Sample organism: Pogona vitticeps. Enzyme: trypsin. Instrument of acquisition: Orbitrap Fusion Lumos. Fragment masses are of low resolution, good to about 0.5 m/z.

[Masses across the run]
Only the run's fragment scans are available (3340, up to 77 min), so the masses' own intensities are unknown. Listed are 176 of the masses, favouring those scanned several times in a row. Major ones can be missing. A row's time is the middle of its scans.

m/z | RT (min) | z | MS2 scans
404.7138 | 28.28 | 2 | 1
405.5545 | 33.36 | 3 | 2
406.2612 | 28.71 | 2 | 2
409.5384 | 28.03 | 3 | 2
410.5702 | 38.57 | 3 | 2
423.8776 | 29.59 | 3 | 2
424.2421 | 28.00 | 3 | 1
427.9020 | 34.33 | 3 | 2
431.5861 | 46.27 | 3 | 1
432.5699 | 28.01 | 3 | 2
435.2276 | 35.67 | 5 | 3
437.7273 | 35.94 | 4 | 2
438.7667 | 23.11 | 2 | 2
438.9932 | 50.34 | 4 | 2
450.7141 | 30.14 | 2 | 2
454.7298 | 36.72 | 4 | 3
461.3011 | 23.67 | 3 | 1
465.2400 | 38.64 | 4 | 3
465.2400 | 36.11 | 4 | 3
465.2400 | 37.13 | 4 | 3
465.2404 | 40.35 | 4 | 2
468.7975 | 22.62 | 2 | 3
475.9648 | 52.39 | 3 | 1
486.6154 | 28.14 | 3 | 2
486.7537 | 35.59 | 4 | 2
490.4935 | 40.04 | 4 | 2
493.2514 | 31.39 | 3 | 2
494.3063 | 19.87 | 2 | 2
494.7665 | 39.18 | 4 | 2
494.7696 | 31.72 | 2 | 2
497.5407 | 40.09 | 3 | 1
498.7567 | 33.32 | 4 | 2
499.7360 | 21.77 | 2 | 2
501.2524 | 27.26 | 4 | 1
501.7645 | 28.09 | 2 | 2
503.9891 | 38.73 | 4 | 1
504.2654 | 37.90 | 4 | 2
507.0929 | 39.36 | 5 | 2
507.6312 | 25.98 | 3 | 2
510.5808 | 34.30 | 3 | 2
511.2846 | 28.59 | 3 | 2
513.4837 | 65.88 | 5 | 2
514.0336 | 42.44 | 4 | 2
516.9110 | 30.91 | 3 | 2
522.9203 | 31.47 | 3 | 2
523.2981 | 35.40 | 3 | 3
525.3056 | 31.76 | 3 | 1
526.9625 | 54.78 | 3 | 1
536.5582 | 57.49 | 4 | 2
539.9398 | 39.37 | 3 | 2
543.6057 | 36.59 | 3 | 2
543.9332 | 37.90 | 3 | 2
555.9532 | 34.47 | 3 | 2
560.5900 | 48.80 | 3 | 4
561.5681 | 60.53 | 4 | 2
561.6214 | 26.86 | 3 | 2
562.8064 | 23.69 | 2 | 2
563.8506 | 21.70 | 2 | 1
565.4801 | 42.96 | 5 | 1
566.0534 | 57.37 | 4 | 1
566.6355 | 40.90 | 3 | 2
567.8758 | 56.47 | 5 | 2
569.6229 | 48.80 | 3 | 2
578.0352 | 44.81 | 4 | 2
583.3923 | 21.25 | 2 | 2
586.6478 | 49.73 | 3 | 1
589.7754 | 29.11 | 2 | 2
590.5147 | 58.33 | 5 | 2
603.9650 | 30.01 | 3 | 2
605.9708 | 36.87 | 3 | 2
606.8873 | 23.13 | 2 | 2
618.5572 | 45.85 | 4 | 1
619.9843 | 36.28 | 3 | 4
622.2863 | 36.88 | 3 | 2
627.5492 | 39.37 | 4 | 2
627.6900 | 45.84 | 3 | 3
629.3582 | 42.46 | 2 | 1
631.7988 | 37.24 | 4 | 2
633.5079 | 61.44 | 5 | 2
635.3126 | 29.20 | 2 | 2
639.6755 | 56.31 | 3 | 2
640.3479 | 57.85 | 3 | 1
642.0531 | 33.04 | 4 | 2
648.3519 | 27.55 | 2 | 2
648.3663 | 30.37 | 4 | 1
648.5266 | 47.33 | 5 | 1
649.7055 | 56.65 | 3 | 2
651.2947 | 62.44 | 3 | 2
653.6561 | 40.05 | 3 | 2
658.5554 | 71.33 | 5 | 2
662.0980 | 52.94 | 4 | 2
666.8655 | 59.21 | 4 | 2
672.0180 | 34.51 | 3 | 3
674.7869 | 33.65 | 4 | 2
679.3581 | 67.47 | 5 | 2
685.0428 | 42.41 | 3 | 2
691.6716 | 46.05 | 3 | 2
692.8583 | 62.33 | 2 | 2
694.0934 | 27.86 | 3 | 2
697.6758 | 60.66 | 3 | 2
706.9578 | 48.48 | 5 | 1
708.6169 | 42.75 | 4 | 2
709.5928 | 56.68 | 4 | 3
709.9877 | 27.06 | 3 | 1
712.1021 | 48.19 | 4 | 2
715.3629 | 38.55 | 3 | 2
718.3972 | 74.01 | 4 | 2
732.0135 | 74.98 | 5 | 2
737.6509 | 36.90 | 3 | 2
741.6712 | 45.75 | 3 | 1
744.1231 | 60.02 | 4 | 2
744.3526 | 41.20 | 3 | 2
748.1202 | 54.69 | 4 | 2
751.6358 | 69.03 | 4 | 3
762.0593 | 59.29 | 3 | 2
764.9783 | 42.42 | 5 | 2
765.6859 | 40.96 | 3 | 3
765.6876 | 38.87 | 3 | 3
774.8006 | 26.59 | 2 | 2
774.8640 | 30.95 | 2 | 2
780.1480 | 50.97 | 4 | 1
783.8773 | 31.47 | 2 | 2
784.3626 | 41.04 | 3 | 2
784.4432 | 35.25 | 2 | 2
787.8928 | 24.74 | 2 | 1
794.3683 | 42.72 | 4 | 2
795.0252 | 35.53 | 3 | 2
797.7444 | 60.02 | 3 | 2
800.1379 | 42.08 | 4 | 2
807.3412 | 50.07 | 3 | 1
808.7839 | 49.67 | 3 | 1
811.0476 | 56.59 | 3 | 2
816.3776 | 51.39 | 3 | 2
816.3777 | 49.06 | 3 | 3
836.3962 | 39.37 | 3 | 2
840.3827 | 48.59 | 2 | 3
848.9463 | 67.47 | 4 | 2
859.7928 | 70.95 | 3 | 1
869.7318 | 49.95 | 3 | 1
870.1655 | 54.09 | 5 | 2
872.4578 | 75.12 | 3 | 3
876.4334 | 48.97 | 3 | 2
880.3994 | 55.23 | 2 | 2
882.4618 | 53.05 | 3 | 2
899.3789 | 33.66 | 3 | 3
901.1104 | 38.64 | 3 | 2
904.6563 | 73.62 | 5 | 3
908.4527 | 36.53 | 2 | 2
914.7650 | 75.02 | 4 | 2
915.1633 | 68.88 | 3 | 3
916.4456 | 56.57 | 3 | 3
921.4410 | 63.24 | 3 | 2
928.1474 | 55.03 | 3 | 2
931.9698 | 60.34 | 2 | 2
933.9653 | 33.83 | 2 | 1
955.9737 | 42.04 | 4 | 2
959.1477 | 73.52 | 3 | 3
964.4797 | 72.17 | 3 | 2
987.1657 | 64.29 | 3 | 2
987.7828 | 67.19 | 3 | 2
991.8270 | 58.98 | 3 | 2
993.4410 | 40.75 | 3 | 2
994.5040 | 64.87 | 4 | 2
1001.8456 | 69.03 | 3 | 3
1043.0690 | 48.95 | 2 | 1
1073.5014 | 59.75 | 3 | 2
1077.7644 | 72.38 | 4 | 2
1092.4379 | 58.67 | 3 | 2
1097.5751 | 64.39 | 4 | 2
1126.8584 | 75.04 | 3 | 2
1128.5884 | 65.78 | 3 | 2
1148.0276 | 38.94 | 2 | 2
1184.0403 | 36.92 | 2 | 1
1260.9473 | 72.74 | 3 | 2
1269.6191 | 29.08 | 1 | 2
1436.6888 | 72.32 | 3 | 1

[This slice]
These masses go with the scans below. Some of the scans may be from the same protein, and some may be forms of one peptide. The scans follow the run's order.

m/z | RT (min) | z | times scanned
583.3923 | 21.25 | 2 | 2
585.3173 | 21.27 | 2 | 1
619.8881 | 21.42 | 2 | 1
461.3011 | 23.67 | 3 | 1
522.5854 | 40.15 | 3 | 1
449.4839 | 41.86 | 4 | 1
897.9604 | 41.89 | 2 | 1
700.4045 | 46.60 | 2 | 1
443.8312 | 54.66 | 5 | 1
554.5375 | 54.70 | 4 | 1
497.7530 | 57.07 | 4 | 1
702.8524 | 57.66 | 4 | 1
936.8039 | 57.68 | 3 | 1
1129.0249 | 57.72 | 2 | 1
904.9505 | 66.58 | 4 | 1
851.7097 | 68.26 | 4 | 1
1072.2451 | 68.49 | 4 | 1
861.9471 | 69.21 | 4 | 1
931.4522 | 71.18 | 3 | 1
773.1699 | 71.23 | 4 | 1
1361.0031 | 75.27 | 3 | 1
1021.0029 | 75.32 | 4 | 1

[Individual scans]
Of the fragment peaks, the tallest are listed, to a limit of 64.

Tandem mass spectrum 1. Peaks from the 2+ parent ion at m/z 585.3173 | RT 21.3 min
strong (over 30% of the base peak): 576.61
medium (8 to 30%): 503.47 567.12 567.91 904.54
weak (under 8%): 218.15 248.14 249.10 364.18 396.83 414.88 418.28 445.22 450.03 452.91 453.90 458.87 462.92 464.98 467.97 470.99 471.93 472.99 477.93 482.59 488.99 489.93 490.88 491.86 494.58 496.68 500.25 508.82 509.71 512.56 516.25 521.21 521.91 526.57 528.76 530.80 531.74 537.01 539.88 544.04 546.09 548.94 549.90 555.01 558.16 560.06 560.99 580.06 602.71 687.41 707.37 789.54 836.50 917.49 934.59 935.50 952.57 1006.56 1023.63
Fragment assignments: 218.15: y2 +AK; 445.22: y4 +KV; 789.54: y7 +TKD; 904.54: y8 +D; 248.14: b2-18; 249.10: b2-17; 364.18: b3-17; 707.37: b6-18; 836.50: b7-17; 935.50: b8-17; 1006.56: b9-17; 503.47: b9-18(2+); 576.61: precursor-18(2+)
Sequences that fit:
- QHDTKDKVAK, 0.98
Protein: Histone H1-like (LOC110081856, A0A6J0U403)

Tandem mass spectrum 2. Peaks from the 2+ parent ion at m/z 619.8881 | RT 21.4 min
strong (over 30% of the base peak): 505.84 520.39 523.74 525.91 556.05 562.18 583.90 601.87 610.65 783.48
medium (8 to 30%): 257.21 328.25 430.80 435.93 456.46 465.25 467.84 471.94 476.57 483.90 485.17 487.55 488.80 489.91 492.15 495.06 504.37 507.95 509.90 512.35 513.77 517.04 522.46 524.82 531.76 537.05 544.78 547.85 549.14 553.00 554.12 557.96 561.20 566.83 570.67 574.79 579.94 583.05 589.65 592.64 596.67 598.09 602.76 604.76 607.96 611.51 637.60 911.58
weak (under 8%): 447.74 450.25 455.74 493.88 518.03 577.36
Fragment assignments: 487.55: y4; 783.48: y8; 911.58: y9 +K; 520.39: y10(2+) +K; 556.05: y11(2+) +A; 328.25: b3 +KAK; 456.46: b4 +K; 610.65: precursor-18(2+)
Sequences that fit:
- KAKKPAGASKPR, 0.98
Protein: Histone H1-like (LOC110081856, A0A6J0U403)

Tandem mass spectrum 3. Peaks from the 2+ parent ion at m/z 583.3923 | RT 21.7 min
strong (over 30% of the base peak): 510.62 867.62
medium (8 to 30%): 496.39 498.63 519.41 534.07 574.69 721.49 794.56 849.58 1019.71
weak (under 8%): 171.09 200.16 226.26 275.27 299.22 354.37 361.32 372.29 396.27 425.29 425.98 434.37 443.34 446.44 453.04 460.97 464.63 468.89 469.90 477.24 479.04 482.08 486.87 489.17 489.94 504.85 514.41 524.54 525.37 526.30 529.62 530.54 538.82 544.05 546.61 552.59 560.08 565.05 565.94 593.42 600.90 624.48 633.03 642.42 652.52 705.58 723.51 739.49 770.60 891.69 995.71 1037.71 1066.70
Fragment assignments: 372.29: y3 +KPK; 443.34: y4 +A; 867.62: y8; 434.37: y8(2+); 995.71: y9 +K; 498.63: y9(2+); 299.22: b3 +AVK; 723.51: b7; 794.56: b8 +A; 1019.71: b10 +KP; 510.62: b10(2+); 226.26: y2-18; 354.37: y3-18; 425.29: y4-18; 849.58: y8-18; 574.69: precursor-18(2+)
Sequences that fit:
- AVKAKPKAKPK, 0.90
- AVKAKPKAPKK, 0.05
These differ by one swap of neighbours.
Protein: Histone H1-like (LOC110081856, A0A6J0U403)

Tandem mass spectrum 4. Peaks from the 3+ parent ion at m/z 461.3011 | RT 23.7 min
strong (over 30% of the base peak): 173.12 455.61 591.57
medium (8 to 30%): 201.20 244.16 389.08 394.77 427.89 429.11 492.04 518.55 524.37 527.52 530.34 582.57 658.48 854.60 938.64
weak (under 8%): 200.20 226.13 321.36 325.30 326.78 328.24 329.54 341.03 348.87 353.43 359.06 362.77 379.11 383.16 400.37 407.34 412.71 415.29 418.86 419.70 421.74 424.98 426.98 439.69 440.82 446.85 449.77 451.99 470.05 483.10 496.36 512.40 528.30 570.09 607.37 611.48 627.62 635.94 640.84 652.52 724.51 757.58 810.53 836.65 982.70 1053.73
Fragment assignments: 244.16: y2 +PK; 530.34: y5 +ASK; 658.48: y6 +K; 757.58: y7 +V; 854.60: y8 +P; 982.70: y9 +K; 492.04: y9(2+); 1053.73: y10 +A; 527.52: y10(2+); 591.57: y11(2+) +K; 394.77: y11(3+); 201.20: b2 +TV; 400.37: b4 +KA; 724.51: b7 +KPV; 362.77: b7(2+); 570.09: b11(2+); 512.40: y5-18; 518.55: y10-18(2+); 582.57: y11-18(2+); 173.12: a2; 427.89: y8(2+) or y12(3+); 455.61: precursor-18(3+)
Sequences that fit:
- TVKAKPVKASKPK, 0.99
Protein: Histone H1.0 (H1-0, A0A6J0T411)

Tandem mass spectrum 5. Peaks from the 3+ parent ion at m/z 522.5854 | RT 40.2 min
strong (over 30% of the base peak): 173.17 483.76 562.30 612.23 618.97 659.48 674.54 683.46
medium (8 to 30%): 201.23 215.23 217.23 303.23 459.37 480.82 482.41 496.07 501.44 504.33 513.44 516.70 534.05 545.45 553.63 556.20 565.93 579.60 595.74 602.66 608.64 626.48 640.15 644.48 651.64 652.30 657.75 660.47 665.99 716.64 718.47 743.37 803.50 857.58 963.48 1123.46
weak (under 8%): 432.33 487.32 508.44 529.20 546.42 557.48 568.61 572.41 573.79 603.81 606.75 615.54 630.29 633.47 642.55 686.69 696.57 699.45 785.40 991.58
Fragment assignments: 303.23: y2 +QR; 432.33: y3 +E; 659.48: y5 +VK; 803.50: y7 +GS; 963.48: y8 +C(cam); 482.41: y8(2+); 1123.46: y9 +C(cam); 562.30: y9(2+); 618.97: y10(2+) +L; 683.46: y11(2+) +E; 201.23: b2 +SI; 696.57: b12(2+); 785.40: y7-18; 674.54: y11-18(2+); 173.17: a2; 516.70: precursor-18(3+); 660.47: y5+i
Sequences that fit:
- SIELC(cam)C(cam)GSVKEQR, 0.99
Protein: Sodium/potassium-transporting ATPase subunit alpha (ATP1A1, A0ABM5FQV5)

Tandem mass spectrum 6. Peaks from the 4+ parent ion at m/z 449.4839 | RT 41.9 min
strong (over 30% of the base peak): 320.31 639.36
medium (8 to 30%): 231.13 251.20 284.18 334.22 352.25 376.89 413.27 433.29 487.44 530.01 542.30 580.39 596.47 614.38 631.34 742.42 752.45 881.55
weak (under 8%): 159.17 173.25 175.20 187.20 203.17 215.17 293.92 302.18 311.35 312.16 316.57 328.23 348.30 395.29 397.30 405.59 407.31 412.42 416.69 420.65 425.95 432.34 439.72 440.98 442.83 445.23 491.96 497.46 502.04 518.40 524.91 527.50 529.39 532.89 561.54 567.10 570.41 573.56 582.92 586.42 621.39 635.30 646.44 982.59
Fragment assignments: 175.20: y1 +R; 413.27: y3 +TH; 542.30: y4 +E; 639.36: y5 +P; 320.31: y5(2+); 752.45: y6 +L; 376.89: y6(2+); 881.55: y7 +E; 982.59: y8 +T; 491.96: y8(2+); 527.50: y9(2+) +A; 251.20: b2 +LH; 352.25: b3 +T; 614.38: b5 +VY; 407.31: b7(2+) +QA; 395.29: y3-18; 621.39: y5-18; 334.22: b3-18; 433.29: b4-18; 586.42: a5; 742.42: b6 or b13(2+)
Sequences that fit:
- LHTVYQATELPETHR, 0.99
Protein: short-chain acyl-CoA dehydrogenase (ACADS, A0ABM5F260)

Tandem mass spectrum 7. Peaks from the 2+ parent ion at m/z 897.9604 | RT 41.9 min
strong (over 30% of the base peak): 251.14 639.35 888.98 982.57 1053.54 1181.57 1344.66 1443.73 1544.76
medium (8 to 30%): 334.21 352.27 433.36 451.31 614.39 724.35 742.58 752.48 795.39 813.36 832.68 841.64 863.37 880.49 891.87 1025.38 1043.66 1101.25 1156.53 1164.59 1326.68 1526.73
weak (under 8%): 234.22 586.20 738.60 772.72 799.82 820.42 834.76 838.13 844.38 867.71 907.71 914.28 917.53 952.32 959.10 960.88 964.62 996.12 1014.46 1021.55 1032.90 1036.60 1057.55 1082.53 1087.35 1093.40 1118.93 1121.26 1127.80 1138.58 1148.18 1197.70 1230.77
Same neutral mass as scan 6, in a different charge state and at about the same time. Recurring here: scan 6's b2, b3, b5, y5, y6 and y8.
Fragment assignments: 639.35: y5; 752.48: y6 +L; 982.57: y8 +TE; 1053.54: y9 +A; 1181.57: y10 +Q; 1344.66: y11 +Y; 1443.73: y12 +V; 1544.76: y13 +T; 841.64: y14(2+) +H; 251.14: b2 +LH; 352.27: b3 +T; 451.31: b4 +V; 614.39: b5 +Y; 813.36: b7 +QA; 1043.66: b9 +TE; 1156.53: b10 +L; 863.37: y7-18; 964.62: y8-18; 1036.60: y9-17; 1164.59: y10-17; 1326.68: y11-18; 1526.73: y13-18; 832.68: y14-18(2+); 334.21: b3-18; 433.36: b4-18; 724.35: b6-18; 795.39: b7-18; 1025.38: b9-18; 1138.58: b10-18; 742.58: b13(2+) or b6; 888.98: precursor-18(2+)
Sequences that fit:
- LHTVYQATELPETHR, 0.99
Protein: short-chain acyl-CoA dehydrogenase (ACADS, A0ABM5F260)

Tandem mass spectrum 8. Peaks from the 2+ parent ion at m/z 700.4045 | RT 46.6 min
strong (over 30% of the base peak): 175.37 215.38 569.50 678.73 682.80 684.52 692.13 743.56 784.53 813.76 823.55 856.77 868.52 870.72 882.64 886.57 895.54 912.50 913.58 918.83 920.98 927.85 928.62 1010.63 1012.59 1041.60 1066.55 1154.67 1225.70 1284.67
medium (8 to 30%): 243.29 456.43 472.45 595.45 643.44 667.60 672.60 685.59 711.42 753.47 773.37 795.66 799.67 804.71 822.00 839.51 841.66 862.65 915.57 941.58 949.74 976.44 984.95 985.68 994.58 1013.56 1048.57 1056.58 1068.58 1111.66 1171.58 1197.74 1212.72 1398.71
Fragment assignments: 472.45: y4; 743.56: y7 +AAE; 928.62: b9; 1041.60: b10 +I; 1154.67: b11 +L; 1225.70: b12 +A; 1111.66: y10-17; 1212.72: y11-17; 711.42: b7-17; 1197.74: a12
Sequences that fit:
- GLTTQRAAEILAR, 0.99
Protein: Sodium/potassium-transporting ATPase subunit alpha (ATP1A1, A0ABM5FQV5)

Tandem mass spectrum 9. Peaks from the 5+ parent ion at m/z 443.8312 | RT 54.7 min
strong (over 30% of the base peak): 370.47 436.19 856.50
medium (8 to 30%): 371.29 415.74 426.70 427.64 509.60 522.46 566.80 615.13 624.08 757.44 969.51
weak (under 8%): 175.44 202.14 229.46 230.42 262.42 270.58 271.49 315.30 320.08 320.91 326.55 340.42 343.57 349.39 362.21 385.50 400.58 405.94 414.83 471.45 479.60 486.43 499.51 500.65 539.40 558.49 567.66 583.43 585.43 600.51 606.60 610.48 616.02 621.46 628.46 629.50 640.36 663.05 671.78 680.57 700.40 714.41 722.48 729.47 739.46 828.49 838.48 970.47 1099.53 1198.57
Fragment assignments: 539.40: y4; 370.47: y6(2+) +TV; 436.19: y7(2+) +M; 509.60: y8(2+) +F; 566.80: y9(2+) +D; 624.08: y10(2+) +N; 680.57: y11(2+) +I; 486.43: b4; 585.43: b5 +V; 700.40: b6 +D; 757.44: b7 +G; 856.50: b8 +V; 969.51: b9 +I; 1198.57: b11 +ND; 522.46: y4-17; 722.48: y6-17; 615.13: y10-18(2+); 838.48: b8-18; 970.47: b9+i
Sequences that fit:
- VEEKVDGVINDFMTVHRAR, 0.99
Protein: Phospholipase A2 inhibitor alpha-like protein (LOC110083680, A0A6J0UB20)

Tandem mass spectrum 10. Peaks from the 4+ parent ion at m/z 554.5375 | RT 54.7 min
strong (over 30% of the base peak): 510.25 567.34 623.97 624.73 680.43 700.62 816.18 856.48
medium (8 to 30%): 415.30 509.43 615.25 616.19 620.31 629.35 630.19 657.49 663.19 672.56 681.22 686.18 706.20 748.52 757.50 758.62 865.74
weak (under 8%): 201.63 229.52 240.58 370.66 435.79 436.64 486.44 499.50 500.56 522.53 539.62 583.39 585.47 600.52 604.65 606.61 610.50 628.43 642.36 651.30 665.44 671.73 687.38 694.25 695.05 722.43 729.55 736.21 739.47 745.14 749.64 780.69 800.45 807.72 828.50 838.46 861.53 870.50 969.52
The same neutral mass as scan 9, at another charge and at about the same time. The peaks in common include that scan's b5, b6, b7, b8, b9, y8(2+), y10(2+) and y11(2+).
Fragment assignments: 870.50: y7; 509.43: y8(2+) +F; 623.97: y10(2+) +ND; 680.43: y11(2+) +I; 758.62: y13(2+) +GV; 816.18: y14(2+) +D; 865.74: y15(2+) +V; 663.19: y17(3+) +EK; 706.20: y18(3+) +E; 486.44: b4; 585.47: b5 +V; 700.62: b6 +D; 757.50: b7 +G; 856.48: b8 +V; 969.52: b9 +I; 620.31: y16(3+) or y5-18
Sequences that fit:
- VEEKVDGVINDFMTVHRAR, 0.99
Protein: Phospholipase A2 inhibitor alpha-like protein (LOC110083680, A0A6J0UB20)

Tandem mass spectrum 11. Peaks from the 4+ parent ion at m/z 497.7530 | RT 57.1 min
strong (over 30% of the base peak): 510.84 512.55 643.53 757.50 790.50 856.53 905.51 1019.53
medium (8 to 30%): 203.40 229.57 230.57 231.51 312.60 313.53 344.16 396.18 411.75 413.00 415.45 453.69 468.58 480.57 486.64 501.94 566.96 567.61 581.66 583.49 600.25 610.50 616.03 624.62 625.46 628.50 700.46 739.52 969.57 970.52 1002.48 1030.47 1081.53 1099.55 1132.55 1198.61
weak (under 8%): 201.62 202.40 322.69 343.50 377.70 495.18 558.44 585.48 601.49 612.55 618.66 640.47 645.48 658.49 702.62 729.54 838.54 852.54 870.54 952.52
Relative to scan 9, the neutral mass is about 227.14 Da lighter. Recurring here: that scan's b5, b6, b7, b8, b9 and b11. Shifted by that mass, divided by the ion's charge: that scan's y11(2+) to 566.96 (y9(2+) here).
Fragment assignments: 512.55: y4; 643.53: y5 +M; 790.50: y6 +F; 905.51: y7 +D; 1019.53: y8 +N; 1132.55: y9 +I; 566.96: y9(2+); 702.62: y12(2+) +DGV; 585.48: b5; 700.46: b6 +D; 757.50: b7 +G; 856.53: b8 +V; 969.57: b9 +I; 1198.61: b11 +ND; 600.25: b11(2+); 625.46: y5-18; 1002.48: y8-17; 838.54: b8-18; 952.52: b9-17; 729.54: a7
Sequences that fit:
- VEEKVDGVINDFMTVHR, 0.99
Protein: Phospholipase A2 inhibitor alpha-like protein (LOC110083680, A0A6J0UB20)

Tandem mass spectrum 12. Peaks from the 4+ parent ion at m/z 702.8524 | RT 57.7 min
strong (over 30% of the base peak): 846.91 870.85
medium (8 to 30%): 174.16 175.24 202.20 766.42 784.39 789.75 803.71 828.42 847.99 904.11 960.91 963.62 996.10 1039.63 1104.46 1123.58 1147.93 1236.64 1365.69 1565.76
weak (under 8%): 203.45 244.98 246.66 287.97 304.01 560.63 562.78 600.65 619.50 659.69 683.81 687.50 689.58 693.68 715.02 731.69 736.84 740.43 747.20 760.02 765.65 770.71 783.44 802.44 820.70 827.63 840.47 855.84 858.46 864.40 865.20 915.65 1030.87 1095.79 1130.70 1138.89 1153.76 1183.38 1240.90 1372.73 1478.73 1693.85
Compared with scan 5, this peptide measures about 1242.65 Da heavier. The peaks in common include that scan's y8 and y9. Moved by the same mass, divided by the ion's charge: scan 5's y9(2+) to 1183.38 (y21(2+) here).
Fragment assignments: 175.24: y1 +R; 963.62: y8; 1123.58: y9 +C(cam); 1236.64: y10 +L; 1365.69: y11 +E; 1478.73: y12 +I; 1565.76: y13 +S; 1693.85: y14 +K; 904.11: y15(2+) +L; 960.91: y16(2+) +L; 996.10: y17(2+) +A; 1039.63: y18(2+) +S; 1104.46: y19(2+) +E; 1147.93: y20(2+) +S; 1183.38: y21(2+) +A; 1240.90: y22(2+) +D
Sequences that fit:
- TVAGDASESALLKSIELC(cam)C(cam)GSVKEQR, 0.99
Protein: Sodium/potassium-transporting ATPase subunit alpha (ATP1A1, A0ABM5FQV5)

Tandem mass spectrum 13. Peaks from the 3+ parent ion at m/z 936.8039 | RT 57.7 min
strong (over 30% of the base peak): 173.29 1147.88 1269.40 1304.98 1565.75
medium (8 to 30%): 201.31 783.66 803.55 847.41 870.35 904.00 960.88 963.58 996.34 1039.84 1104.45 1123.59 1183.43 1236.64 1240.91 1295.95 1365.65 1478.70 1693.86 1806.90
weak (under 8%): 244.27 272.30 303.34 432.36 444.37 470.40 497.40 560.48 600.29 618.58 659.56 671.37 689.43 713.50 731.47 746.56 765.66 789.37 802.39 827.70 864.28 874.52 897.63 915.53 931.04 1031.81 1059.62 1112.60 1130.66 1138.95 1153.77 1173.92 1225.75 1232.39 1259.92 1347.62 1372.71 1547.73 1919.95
Same neutral mass as scan 12, in a different charge state and at about the same time. The peaks in common include that scan's y15(2+), y16(2+), y17(2+), y18(2+), y19(2+), y20(2+), y21(2+) and y22(2+).
Fragment assignments: 303.34: y2 +QR; 432.36: y3 +E; 560.48: y4 +K; 659.56: y5 +V; 746.56: y6 +S; 803.55: y7 +G; 963.58: y8 +C(cam); 1123.59: y9 +C(cam); 1236.64: y10 +L; 1365.65: y11 +E; 1478.70: y12 +I; 1565.75: y13 +S; 783.66: y13(2+); 1693.86: y14 +K; 847.41: y14(2+); 1806.90: y15 +L; 904.00: y15(2+); 1919.95: y16 +L; 960.88: y16(2+); 996.34: y17(2+) +A; 1039.84: y18(2+) +S; 1104.45: y19(2+) +E; 1147.88: y20(2+) +S; 765.66: y20(3+); 1183.43: y21(2+) +A; 1240.91: y22(2+) +D; 1269.40: y23(2+) +G; 1304.98: y24(2+) +A; 870.35: y24(3+); 201.31: b2 +TV; 272.30: b3 +A; 444.37: b5 +GD; 731.47: b8 +ASE; 1347.62: y11-18; 1547.73: y13-18; 1295.95: y24-18(2+); 497.40: b6-18; 1225.75: b13-18; 173.29: a2; 244.27: a3; 931.04: precursor-18(3+)
Sequences that fit:
- TVAGDASESALLKSIELC(cam)C(cam)GSVKEQR, 0.99
Protein: Sodium/potassium-transporting ATPase subunit alpha (ATP1A1, A0ABM5FQV5)

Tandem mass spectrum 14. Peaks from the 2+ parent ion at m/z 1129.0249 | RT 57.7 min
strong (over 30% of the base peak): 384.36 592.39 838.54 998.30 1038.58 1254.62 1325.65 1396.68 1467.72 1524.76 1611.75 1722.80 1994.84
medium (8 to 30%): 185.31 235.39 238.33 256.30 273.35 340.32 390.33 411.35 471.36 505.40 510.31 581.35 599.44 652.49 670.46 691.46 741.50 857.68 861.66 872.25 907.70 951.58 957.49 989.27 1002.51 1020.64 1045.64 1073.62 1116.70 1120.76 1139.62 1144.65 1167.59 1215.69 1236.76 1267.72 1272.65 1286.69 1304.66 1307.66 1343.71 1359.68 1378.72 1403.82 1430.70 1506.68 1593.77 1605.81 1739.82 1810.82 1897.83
Fragment assignments: 390.33: y3 +HAY; 505.40: y4 +D; 592.39: y5 +S; 691.46: y6 +V; 838.54: y7 +F; 951.58: y8 +L; 1038.58: y9 +S; 1167.59: y10 +E; 1254.62: y11 +S; 1325.65: y12 +A; 1396.68: y13 +A; 1467.72: y14 +A; 1524.76: y15 +G; 1611.75: y16 +S; 1739.82: y17 +Q; 1810.82: y18 +A; 1897.83: y19 +S; 1994.84: y20 +P; 998.30: y20(2+); 1307.66: y12-18; 1378.72: y13-18; 1506.68: y15-18; 1593.77: y16-18; 1722.80: y17-17; 1073.62: b12-17
Sequences that fit:
- YVPSAQSGAAASESLFVSDHAY, 0.99
Protein: Fructose-bisphosphate aldolase (ALDOA, A0A6J0U140)

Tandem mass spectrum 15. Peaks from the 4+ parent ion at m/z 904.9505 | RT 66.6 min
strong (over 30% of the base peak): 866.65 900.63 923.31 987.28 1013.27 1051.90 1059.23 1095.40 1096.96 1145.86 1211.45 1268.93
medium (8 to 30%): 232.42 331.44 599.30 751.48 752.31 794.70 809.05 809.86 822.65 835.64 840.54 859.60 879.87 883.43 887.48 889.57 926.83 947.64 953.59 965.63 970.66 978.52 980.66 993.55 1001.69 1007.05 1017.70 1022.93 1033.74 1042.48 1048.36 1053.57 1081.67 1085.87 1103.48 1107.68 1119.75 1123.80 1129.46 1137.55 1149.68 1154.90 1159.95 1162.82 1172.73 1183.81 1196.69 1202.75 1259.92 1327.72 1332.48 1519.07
Fragment assignments: 835.64: y7; 1119.75: y9 +FH; 751.48: y12(2+) +ILR; 809.05: y13(2+) +D; 866.65: y14(2+) +D; 923.31: y15(2+) +L; 987.28: y16(2+) +Q; 1051.90: y17(2+) +E; 1095.40: y18(2+) +S; 1145.86: y19(2+) +T; 1211.45: y20(2+) +M; 1268.93: y21(2+) +D; 1332.48: y22(2+) +K; 926.83: y23(3+) +L; 1519.07: y26(2+) +GSD; 1013.27: y26(3+); 1129.46: y29(3+) +VIH; 953.59: b9; 1081.67: b10 +K; 1196.69: b11 +D; 1327.72: b12 +M; 1053.57: a10; 900.63: precursor-18(4+)
Sequences that fit:
- AC(cam)VIHGSDLKDMTSEQLDDILRFHTEIVFAR, 0.99
Protein: Sodium/potassium-transporting ATPase subunit alpha (ATP1A1, A0ABM5FQV5)

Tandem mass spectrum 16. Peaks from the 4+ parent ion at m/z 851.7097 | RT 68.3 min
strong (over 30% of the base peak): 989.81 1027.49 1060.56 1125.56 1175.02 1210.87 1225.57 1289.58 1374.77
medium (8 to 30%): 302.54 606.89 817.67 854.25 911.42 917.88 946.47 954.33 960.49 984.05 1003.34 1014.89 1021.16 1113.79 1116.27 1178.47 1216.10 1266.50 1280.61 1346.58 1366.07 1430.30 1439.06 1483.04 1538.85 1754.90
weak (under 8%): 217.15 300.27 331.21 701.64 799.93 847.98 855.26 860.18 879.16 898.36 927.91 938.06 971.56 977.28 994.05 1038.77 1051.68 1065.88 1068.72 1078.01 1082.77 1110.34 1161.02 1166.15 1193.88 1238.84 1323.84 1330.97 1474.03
Fragment assignments: 1014.89: y9; 1113.79: y10 +V; 1210.87: y11 +P; 1323.84: y12 +I; 946.47: y17(2+); 1060.56: y19(2+) +DI; 1289.58: y23(2+); 860.18: y23(3+); 1346.58: y24(2+) +N; 1374.77: y25(2+) +G; 1483.04: y27(2+) +SE; 984.05: b19(2+); 1193.88: y11-17; 1216.10: y22-18(2+); 1280.61: y23-18(2+); 1366.07: y25-18(2+); 1474.03: y27-18(2+); 854.25: y15(2+) or y23-18(3+); 954.33: y26-18(3+) or y26-17(3+)
Sequences that fit:
- GVGIISEGNETVEDIALRLNIPVSQVNPRDAK, 0.98
Protein: Sodium/potassium-transporting ATPase subunit alpha (ATP1A1, A0ABM5FQV5)

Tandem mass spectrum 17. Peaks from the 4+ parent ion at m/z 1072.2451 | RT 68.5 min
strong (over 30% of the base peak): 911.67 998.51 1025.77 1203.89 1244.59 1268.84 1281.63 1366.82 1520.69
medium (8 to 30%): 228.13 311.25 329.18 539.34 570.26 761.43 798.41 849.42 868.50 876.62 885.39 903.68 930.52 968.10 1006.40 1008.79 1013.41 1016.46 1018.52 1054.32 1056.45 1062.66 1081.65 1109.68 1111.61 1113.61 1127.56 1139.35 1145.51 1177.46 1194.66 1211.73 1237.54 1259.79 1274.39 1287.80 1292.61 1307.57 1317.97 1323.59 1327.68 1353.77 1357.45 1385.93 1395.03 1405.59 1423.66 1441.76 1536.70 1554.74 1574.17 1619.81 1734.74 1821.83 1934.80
Fragment assignments: no ion series assigned
Sequences that fit: not identified

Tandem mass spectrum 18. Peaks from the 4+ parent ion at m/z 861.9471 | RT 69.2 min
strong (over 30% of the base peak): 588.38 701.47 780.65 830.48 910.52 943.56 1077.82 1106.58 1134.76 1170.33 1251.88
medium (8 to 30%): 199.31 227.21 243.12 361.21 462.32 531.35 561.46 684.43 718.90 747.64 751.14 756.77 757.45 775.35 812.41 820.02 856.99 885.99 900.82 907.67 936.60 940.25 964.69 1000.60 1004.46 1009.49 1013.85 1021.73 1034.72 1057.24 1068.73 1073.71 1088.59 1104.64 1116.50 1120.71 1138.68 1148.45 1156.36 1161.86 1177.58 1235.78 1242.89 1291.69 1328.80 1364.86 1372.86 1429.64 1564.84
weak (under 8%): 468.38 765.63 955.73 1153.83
Fragment assignments: 361.21: y3 +GER; 531.35: y5 +GL; 588.38: y6 +G; 701.47: y7 +L; 830.48: y8 +E; 943.56: y9 +L; 1106.58: y10 +Y; 1177.58: y11 +A; 1291.69: y12 +N; 1073.71: y29(3+); 227.21: b2 +IL; 468.38: b4 +IQ; 910.52: b8; 1120.71: b10 +PL; 1235.78: b11 +D; 1364.86: b12 +E; 747.64: b13(2+) +E; 1564.84: b14 +A; 940.25: b17(2+) +KDA; 1013.85: b18(2+) +F; 1077.82: b19(2+) +Q; 718.90: b19(3+); 1134.76: b20(2+) +N; 756.77: b20(3+); 1170.33: b21(2+) +A; 780.65: b21(3+); 1251.88: b22(2+) +Y; 1372.86: b24(2+) +LE; 1429.64: b25(2+) +L; 684.43: y7-17; 812.41: y8-18; 1088.59: y10-18; 765.63: b7-17; 1068.73: b19-18(2+); 1242.89: b22-18(2+); 199.31: a2
Sequences that fit:
- ILIQGKEQPLDEEAKDAFQNAYLELGGLGER, 0.99
Protein: Sodium/potassium-transporting ATPase subunit alpha (ATP1A1, A0ABM5FQV5)

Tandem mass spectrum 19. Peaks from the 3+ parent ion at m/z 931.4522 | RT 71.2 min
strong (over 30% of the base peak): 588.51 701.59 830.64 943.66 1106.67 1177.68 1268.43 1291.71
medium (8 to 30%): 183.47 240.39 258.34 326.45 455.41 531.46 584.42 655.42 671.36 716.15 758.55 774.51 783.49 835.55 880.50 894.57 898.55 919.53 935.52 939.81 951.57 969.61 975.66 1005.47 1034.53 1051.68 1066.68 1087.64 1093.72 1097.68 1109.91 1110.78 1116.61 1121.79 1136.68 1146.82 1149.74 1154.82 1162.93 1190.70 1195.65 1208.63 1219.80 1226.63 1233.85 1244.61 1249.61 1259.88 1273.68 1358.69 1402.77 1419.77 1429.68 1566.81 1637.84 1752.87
Against scan 18, the neutral mass is about 652.42 Da lighter. Shared peaks include scan 18's y5, y6, y7, y8, y9, y10, y11 and y12. Moved by the same mass: scan 18's b8 to 258.34 (b2 here).
Fragment assignments: 531.46: y5; 588.51: y6 +G; 701.59: y7 +L; 830.64: y8 +E; 943.66: y9 +L; 1106.67: y10 +Y; 1177.68: y11 +A; 1291.71: y12 +N; 1419.77: y13 +Q; 1566.81: y14 +F; 1637.84: y15 +A; 1752.87: y16 +D; 1162.93: y21(2+); 1219.80: y22(2+) +L; 1268.43: y23(2+) +P; 258.34: b2 +EQ; 1226.63: b11; 1402.77: y13-17; 894.57: b8-18; 1208.63: b11-18
Sequences that fit:
- EQPLDEEAKDAFQNAYLELGGLGER, 0.99
Protein: Sodium/potassium-transporting ATPase subunit alpha (ATP1A1, A0ABM5FQV5)

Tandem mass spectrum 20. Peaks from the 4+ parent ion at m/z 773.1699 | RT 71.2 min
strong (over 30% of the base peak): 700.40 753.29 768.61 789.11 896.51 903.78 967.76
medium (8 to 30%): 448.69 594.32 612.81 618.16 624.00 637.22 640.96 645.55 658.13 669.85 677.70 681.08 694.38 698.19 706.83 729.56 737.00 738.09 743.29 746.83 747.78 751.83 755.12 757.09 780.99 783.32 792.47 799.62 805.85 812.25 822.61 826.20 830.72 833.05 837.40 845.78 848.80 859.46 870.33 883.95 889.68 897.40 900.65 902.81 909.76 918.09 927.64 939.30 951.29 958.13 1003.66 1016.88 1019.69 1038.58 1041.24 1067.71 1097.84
Relative to scan 16, the neutral mass is about 314.16 Da lighter. Moved by the same mass, divided by the ion's charge: scan 16's y9 to 700.40 (y6 here), y11 to 896.51 (y8 here), y17(2+) to 789.11 (y14(2+) here).
Fragment assignments: 700.40: y6; 896.51: y8 +PV; 789.11: y14(2+); 845.78: y15(2+) +I; 967.76: y17(2+) +ED; 1067.71: y19(2+) +TV; 927.64: b18(2+); 1041.24: b20(2+) +LN; 1097.84: b21(2+) +I; 768.61: precursor-18(4+); 897.40: y8+i
Sequences that fit:
- GVGIISEGNETVEDIALRLNIPVSQVNPR, 0.99
Protein: Sodium/potassium-transporting ATPase subunit alpha (ATP1A1, A0ABM5FQV5)

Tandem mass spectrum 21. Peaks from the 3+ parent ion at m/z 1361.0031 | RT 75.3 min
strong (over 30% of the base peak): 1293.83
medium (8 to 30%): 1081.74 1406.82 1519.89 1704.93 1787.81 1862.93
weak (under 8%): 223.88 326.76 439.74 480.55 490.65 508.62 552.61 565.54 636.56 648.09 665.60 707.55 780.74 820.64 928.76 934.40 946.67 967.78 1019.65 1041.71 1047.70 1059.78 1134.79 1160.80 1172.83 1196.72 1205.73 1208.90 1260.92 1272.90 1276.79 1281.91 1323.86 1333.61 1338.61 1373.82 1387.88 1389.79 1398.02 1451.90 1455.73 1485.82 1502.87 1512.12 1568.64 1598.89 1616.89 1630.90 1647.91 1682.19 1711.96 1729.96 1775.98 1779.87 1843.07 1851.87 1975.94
Fragment assignments: 565.54: y4; 636.56: y5 +A; 707.55: y6 +A; 820.64: y7 +I; 967.78: y8 +F; 1081.74: y9 +N; 1196.72: y10 +D; 1293.83: y11 +P; 1406.82: y12 +L; 1519.89: y13 +L; 1647.91: y14 +Q; 1704.93: y15 +G; 1775.98: y16 +A; 1862.93: y17 +S; 1512.12: y27(2+); 1568.64: y28(2+) +L; 1787.81: y32(2+); 1851.87: y34(2+) +GA; 946.67: b9; 1059.78: b10 +L; 1172.83: b11 +I; 1338.61: b25(2+); 1276.79: y11-17; 1389.79: y12-17; 1630.90: y14-17; 928.76: b9-18; 1208.90: b23-18(2+); 1272.90: b24-18(2+); 1387.88: a13
Sequences that fit:
- SYEGAPLDILIDQGKDDQFLSAGQLLPDNFIAAC(cam)TER, 0.99
Protein: S-formylglutathione hydrolase (ESD, A0A6J0TC16)

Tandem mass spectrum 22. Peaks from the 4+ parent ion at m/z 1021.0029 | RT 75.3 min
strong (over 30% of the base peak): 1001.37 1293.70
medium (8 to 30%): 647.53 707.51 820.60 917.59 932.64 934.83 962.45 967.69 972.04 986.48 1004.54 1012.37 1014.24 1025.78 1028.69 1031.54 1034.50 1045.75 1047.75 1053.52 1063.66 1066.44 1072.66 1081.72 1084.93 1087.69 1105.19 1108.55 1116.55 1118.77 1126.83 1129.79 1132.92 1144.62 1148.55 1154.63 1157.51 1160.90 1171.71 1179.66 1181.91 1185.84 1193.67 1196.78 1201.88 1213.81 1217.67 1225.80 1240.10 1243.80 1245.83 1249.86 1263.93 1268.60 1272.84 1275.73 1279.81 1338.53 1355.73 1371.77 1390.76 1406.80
The same neutral mass as scan 21, in a different charge state and at about the same time. Recurring here: that scan's b25(2+), y6, y7, y8, y9, y10, y11 and y12.
Fragment assignments: 707.51: y6; 820.60: y7 +I; 967.69: y8 +F; 1081.72: y9 +N; 1196.78: y10 +D; 1293.70: y11 +P; 1406.80: y12 +L; 1217.67: b23(2+); 1338.53: b25(2+) +QL; 1063.66: y9-18; 1179.66: y10-17; 1275.73: y11-18
Sequences that fit:
- SYEGAPLDILIDQGKDDQFLSAGQLLPDNFIAAC(cam)TER, 0.90
Protein: S-formylglutathione hydrolase (ESD, A0A6J0TC16)

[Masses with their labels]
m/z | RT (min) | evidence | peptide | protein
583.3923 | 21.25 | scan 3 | AVKAKPKAKPK | Histone H1-like (A0A6J0U403)
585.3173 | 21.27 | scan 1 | QHDTKDKVAK | Histone H1-like (A0A6J0U403)
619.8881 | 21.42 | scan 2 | KAKKPAGASKPR | Histone H1-like (A0A6J0U403)
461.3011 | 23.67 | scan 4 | TVKAKPVKASKPK | H1-0
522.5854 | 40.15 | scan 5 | SIELC(cam)C(cam)GSVKEQR | ATP1A1
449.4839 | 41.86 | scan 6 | LHTVYQATELPETHR | ACADS
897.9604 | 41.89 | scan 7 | LHTVYQATELPETHR | ACADS
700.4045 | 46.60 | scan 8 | GLTTQRAAEILAR | ATP1A1
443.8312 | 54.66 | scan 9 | VEEKVDGVINDFMTVHRAR | Phospholipase A2 inhibitor alpha-like protein (A0A6J0UB20)
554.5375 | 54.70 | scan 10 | VEEKVDGVINDFMTVHRAR | Phospholipase A2 inhibitor alpha-like protein (A0A6J0UB20)
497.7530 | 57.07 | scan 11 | VEEKVDGVINDFMTVHR | Phospholipase A2 inhibitor alpha-like protein (A0A6J0UB20)
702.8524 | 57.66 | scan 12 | TVAGDASESALLKSIELC(cam)C(cam)GSVKEQR | ATP1A1
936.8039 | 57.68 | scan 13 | TVAGDASESALLKSIELC(cam)C(cam)GSVKEQR | ATP1A1
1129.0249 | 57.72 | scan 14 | YVPSAQSGAAASESLFVSDHAY | ALDOA
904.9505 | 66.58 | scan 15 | AC(cam)VIHGSDLKDMTSEQLDDILRFHTEIVFAR | ATP1A1
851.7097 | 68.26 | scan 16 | GVGIISEGNETVEDIALRLNIPVSQVNPRDAK | ATP1A1
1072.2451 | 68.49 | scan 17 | unknown | -
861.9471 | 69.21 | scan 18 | ILIQGKEQPLDEEAKDAFQNAYLELGGLGER | ATP1A1
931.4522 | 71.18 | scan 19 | EQPLDEEAKDAFQNAYLELGGLGER | ATP1A1
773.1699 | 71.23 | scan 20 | GVGIISEGNETVEDIALRLNIPVSQVNPR | ATP1A1
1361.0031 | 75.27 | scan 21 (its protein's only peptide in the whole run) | SYEGAPLDILIDQGKDDQFLSAGQLLPDNFIAAC(cam)TER | ESD (rests on one peptide)
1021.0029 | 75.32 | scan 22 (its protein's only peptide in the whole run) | SYEGAPLDILIDQGKDDQFLSAGQLLPDNFIAAC(cam)TER | ESD (rests on one peptide)

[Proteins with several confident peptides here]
- Scans 1, 2 and 3: 3 peptides of Histone H1-like (LOC110081856, A0A6J0U403). These scans cover residues 22-33, 111-120 and 197-207 of its 224 residues.
- Scans 5, 8, 12, 13, 15, 16, 18, 19 and 20: 8 peptides of Sodium/potassium-transporting ATPase subunit alpha (ATP1A1, A0ABM5FQV5). These scans cover residues 61-73, 445-470, 520-550 and 629-691 of its 1022 residues.
- Scans 9, 10 and 11: 2 peptides of Phospholipase A2 inhibitor alpha-like protein (LOC110083680, A0A6J0UB20). These scans cover residues 38-56 of its 167 residues.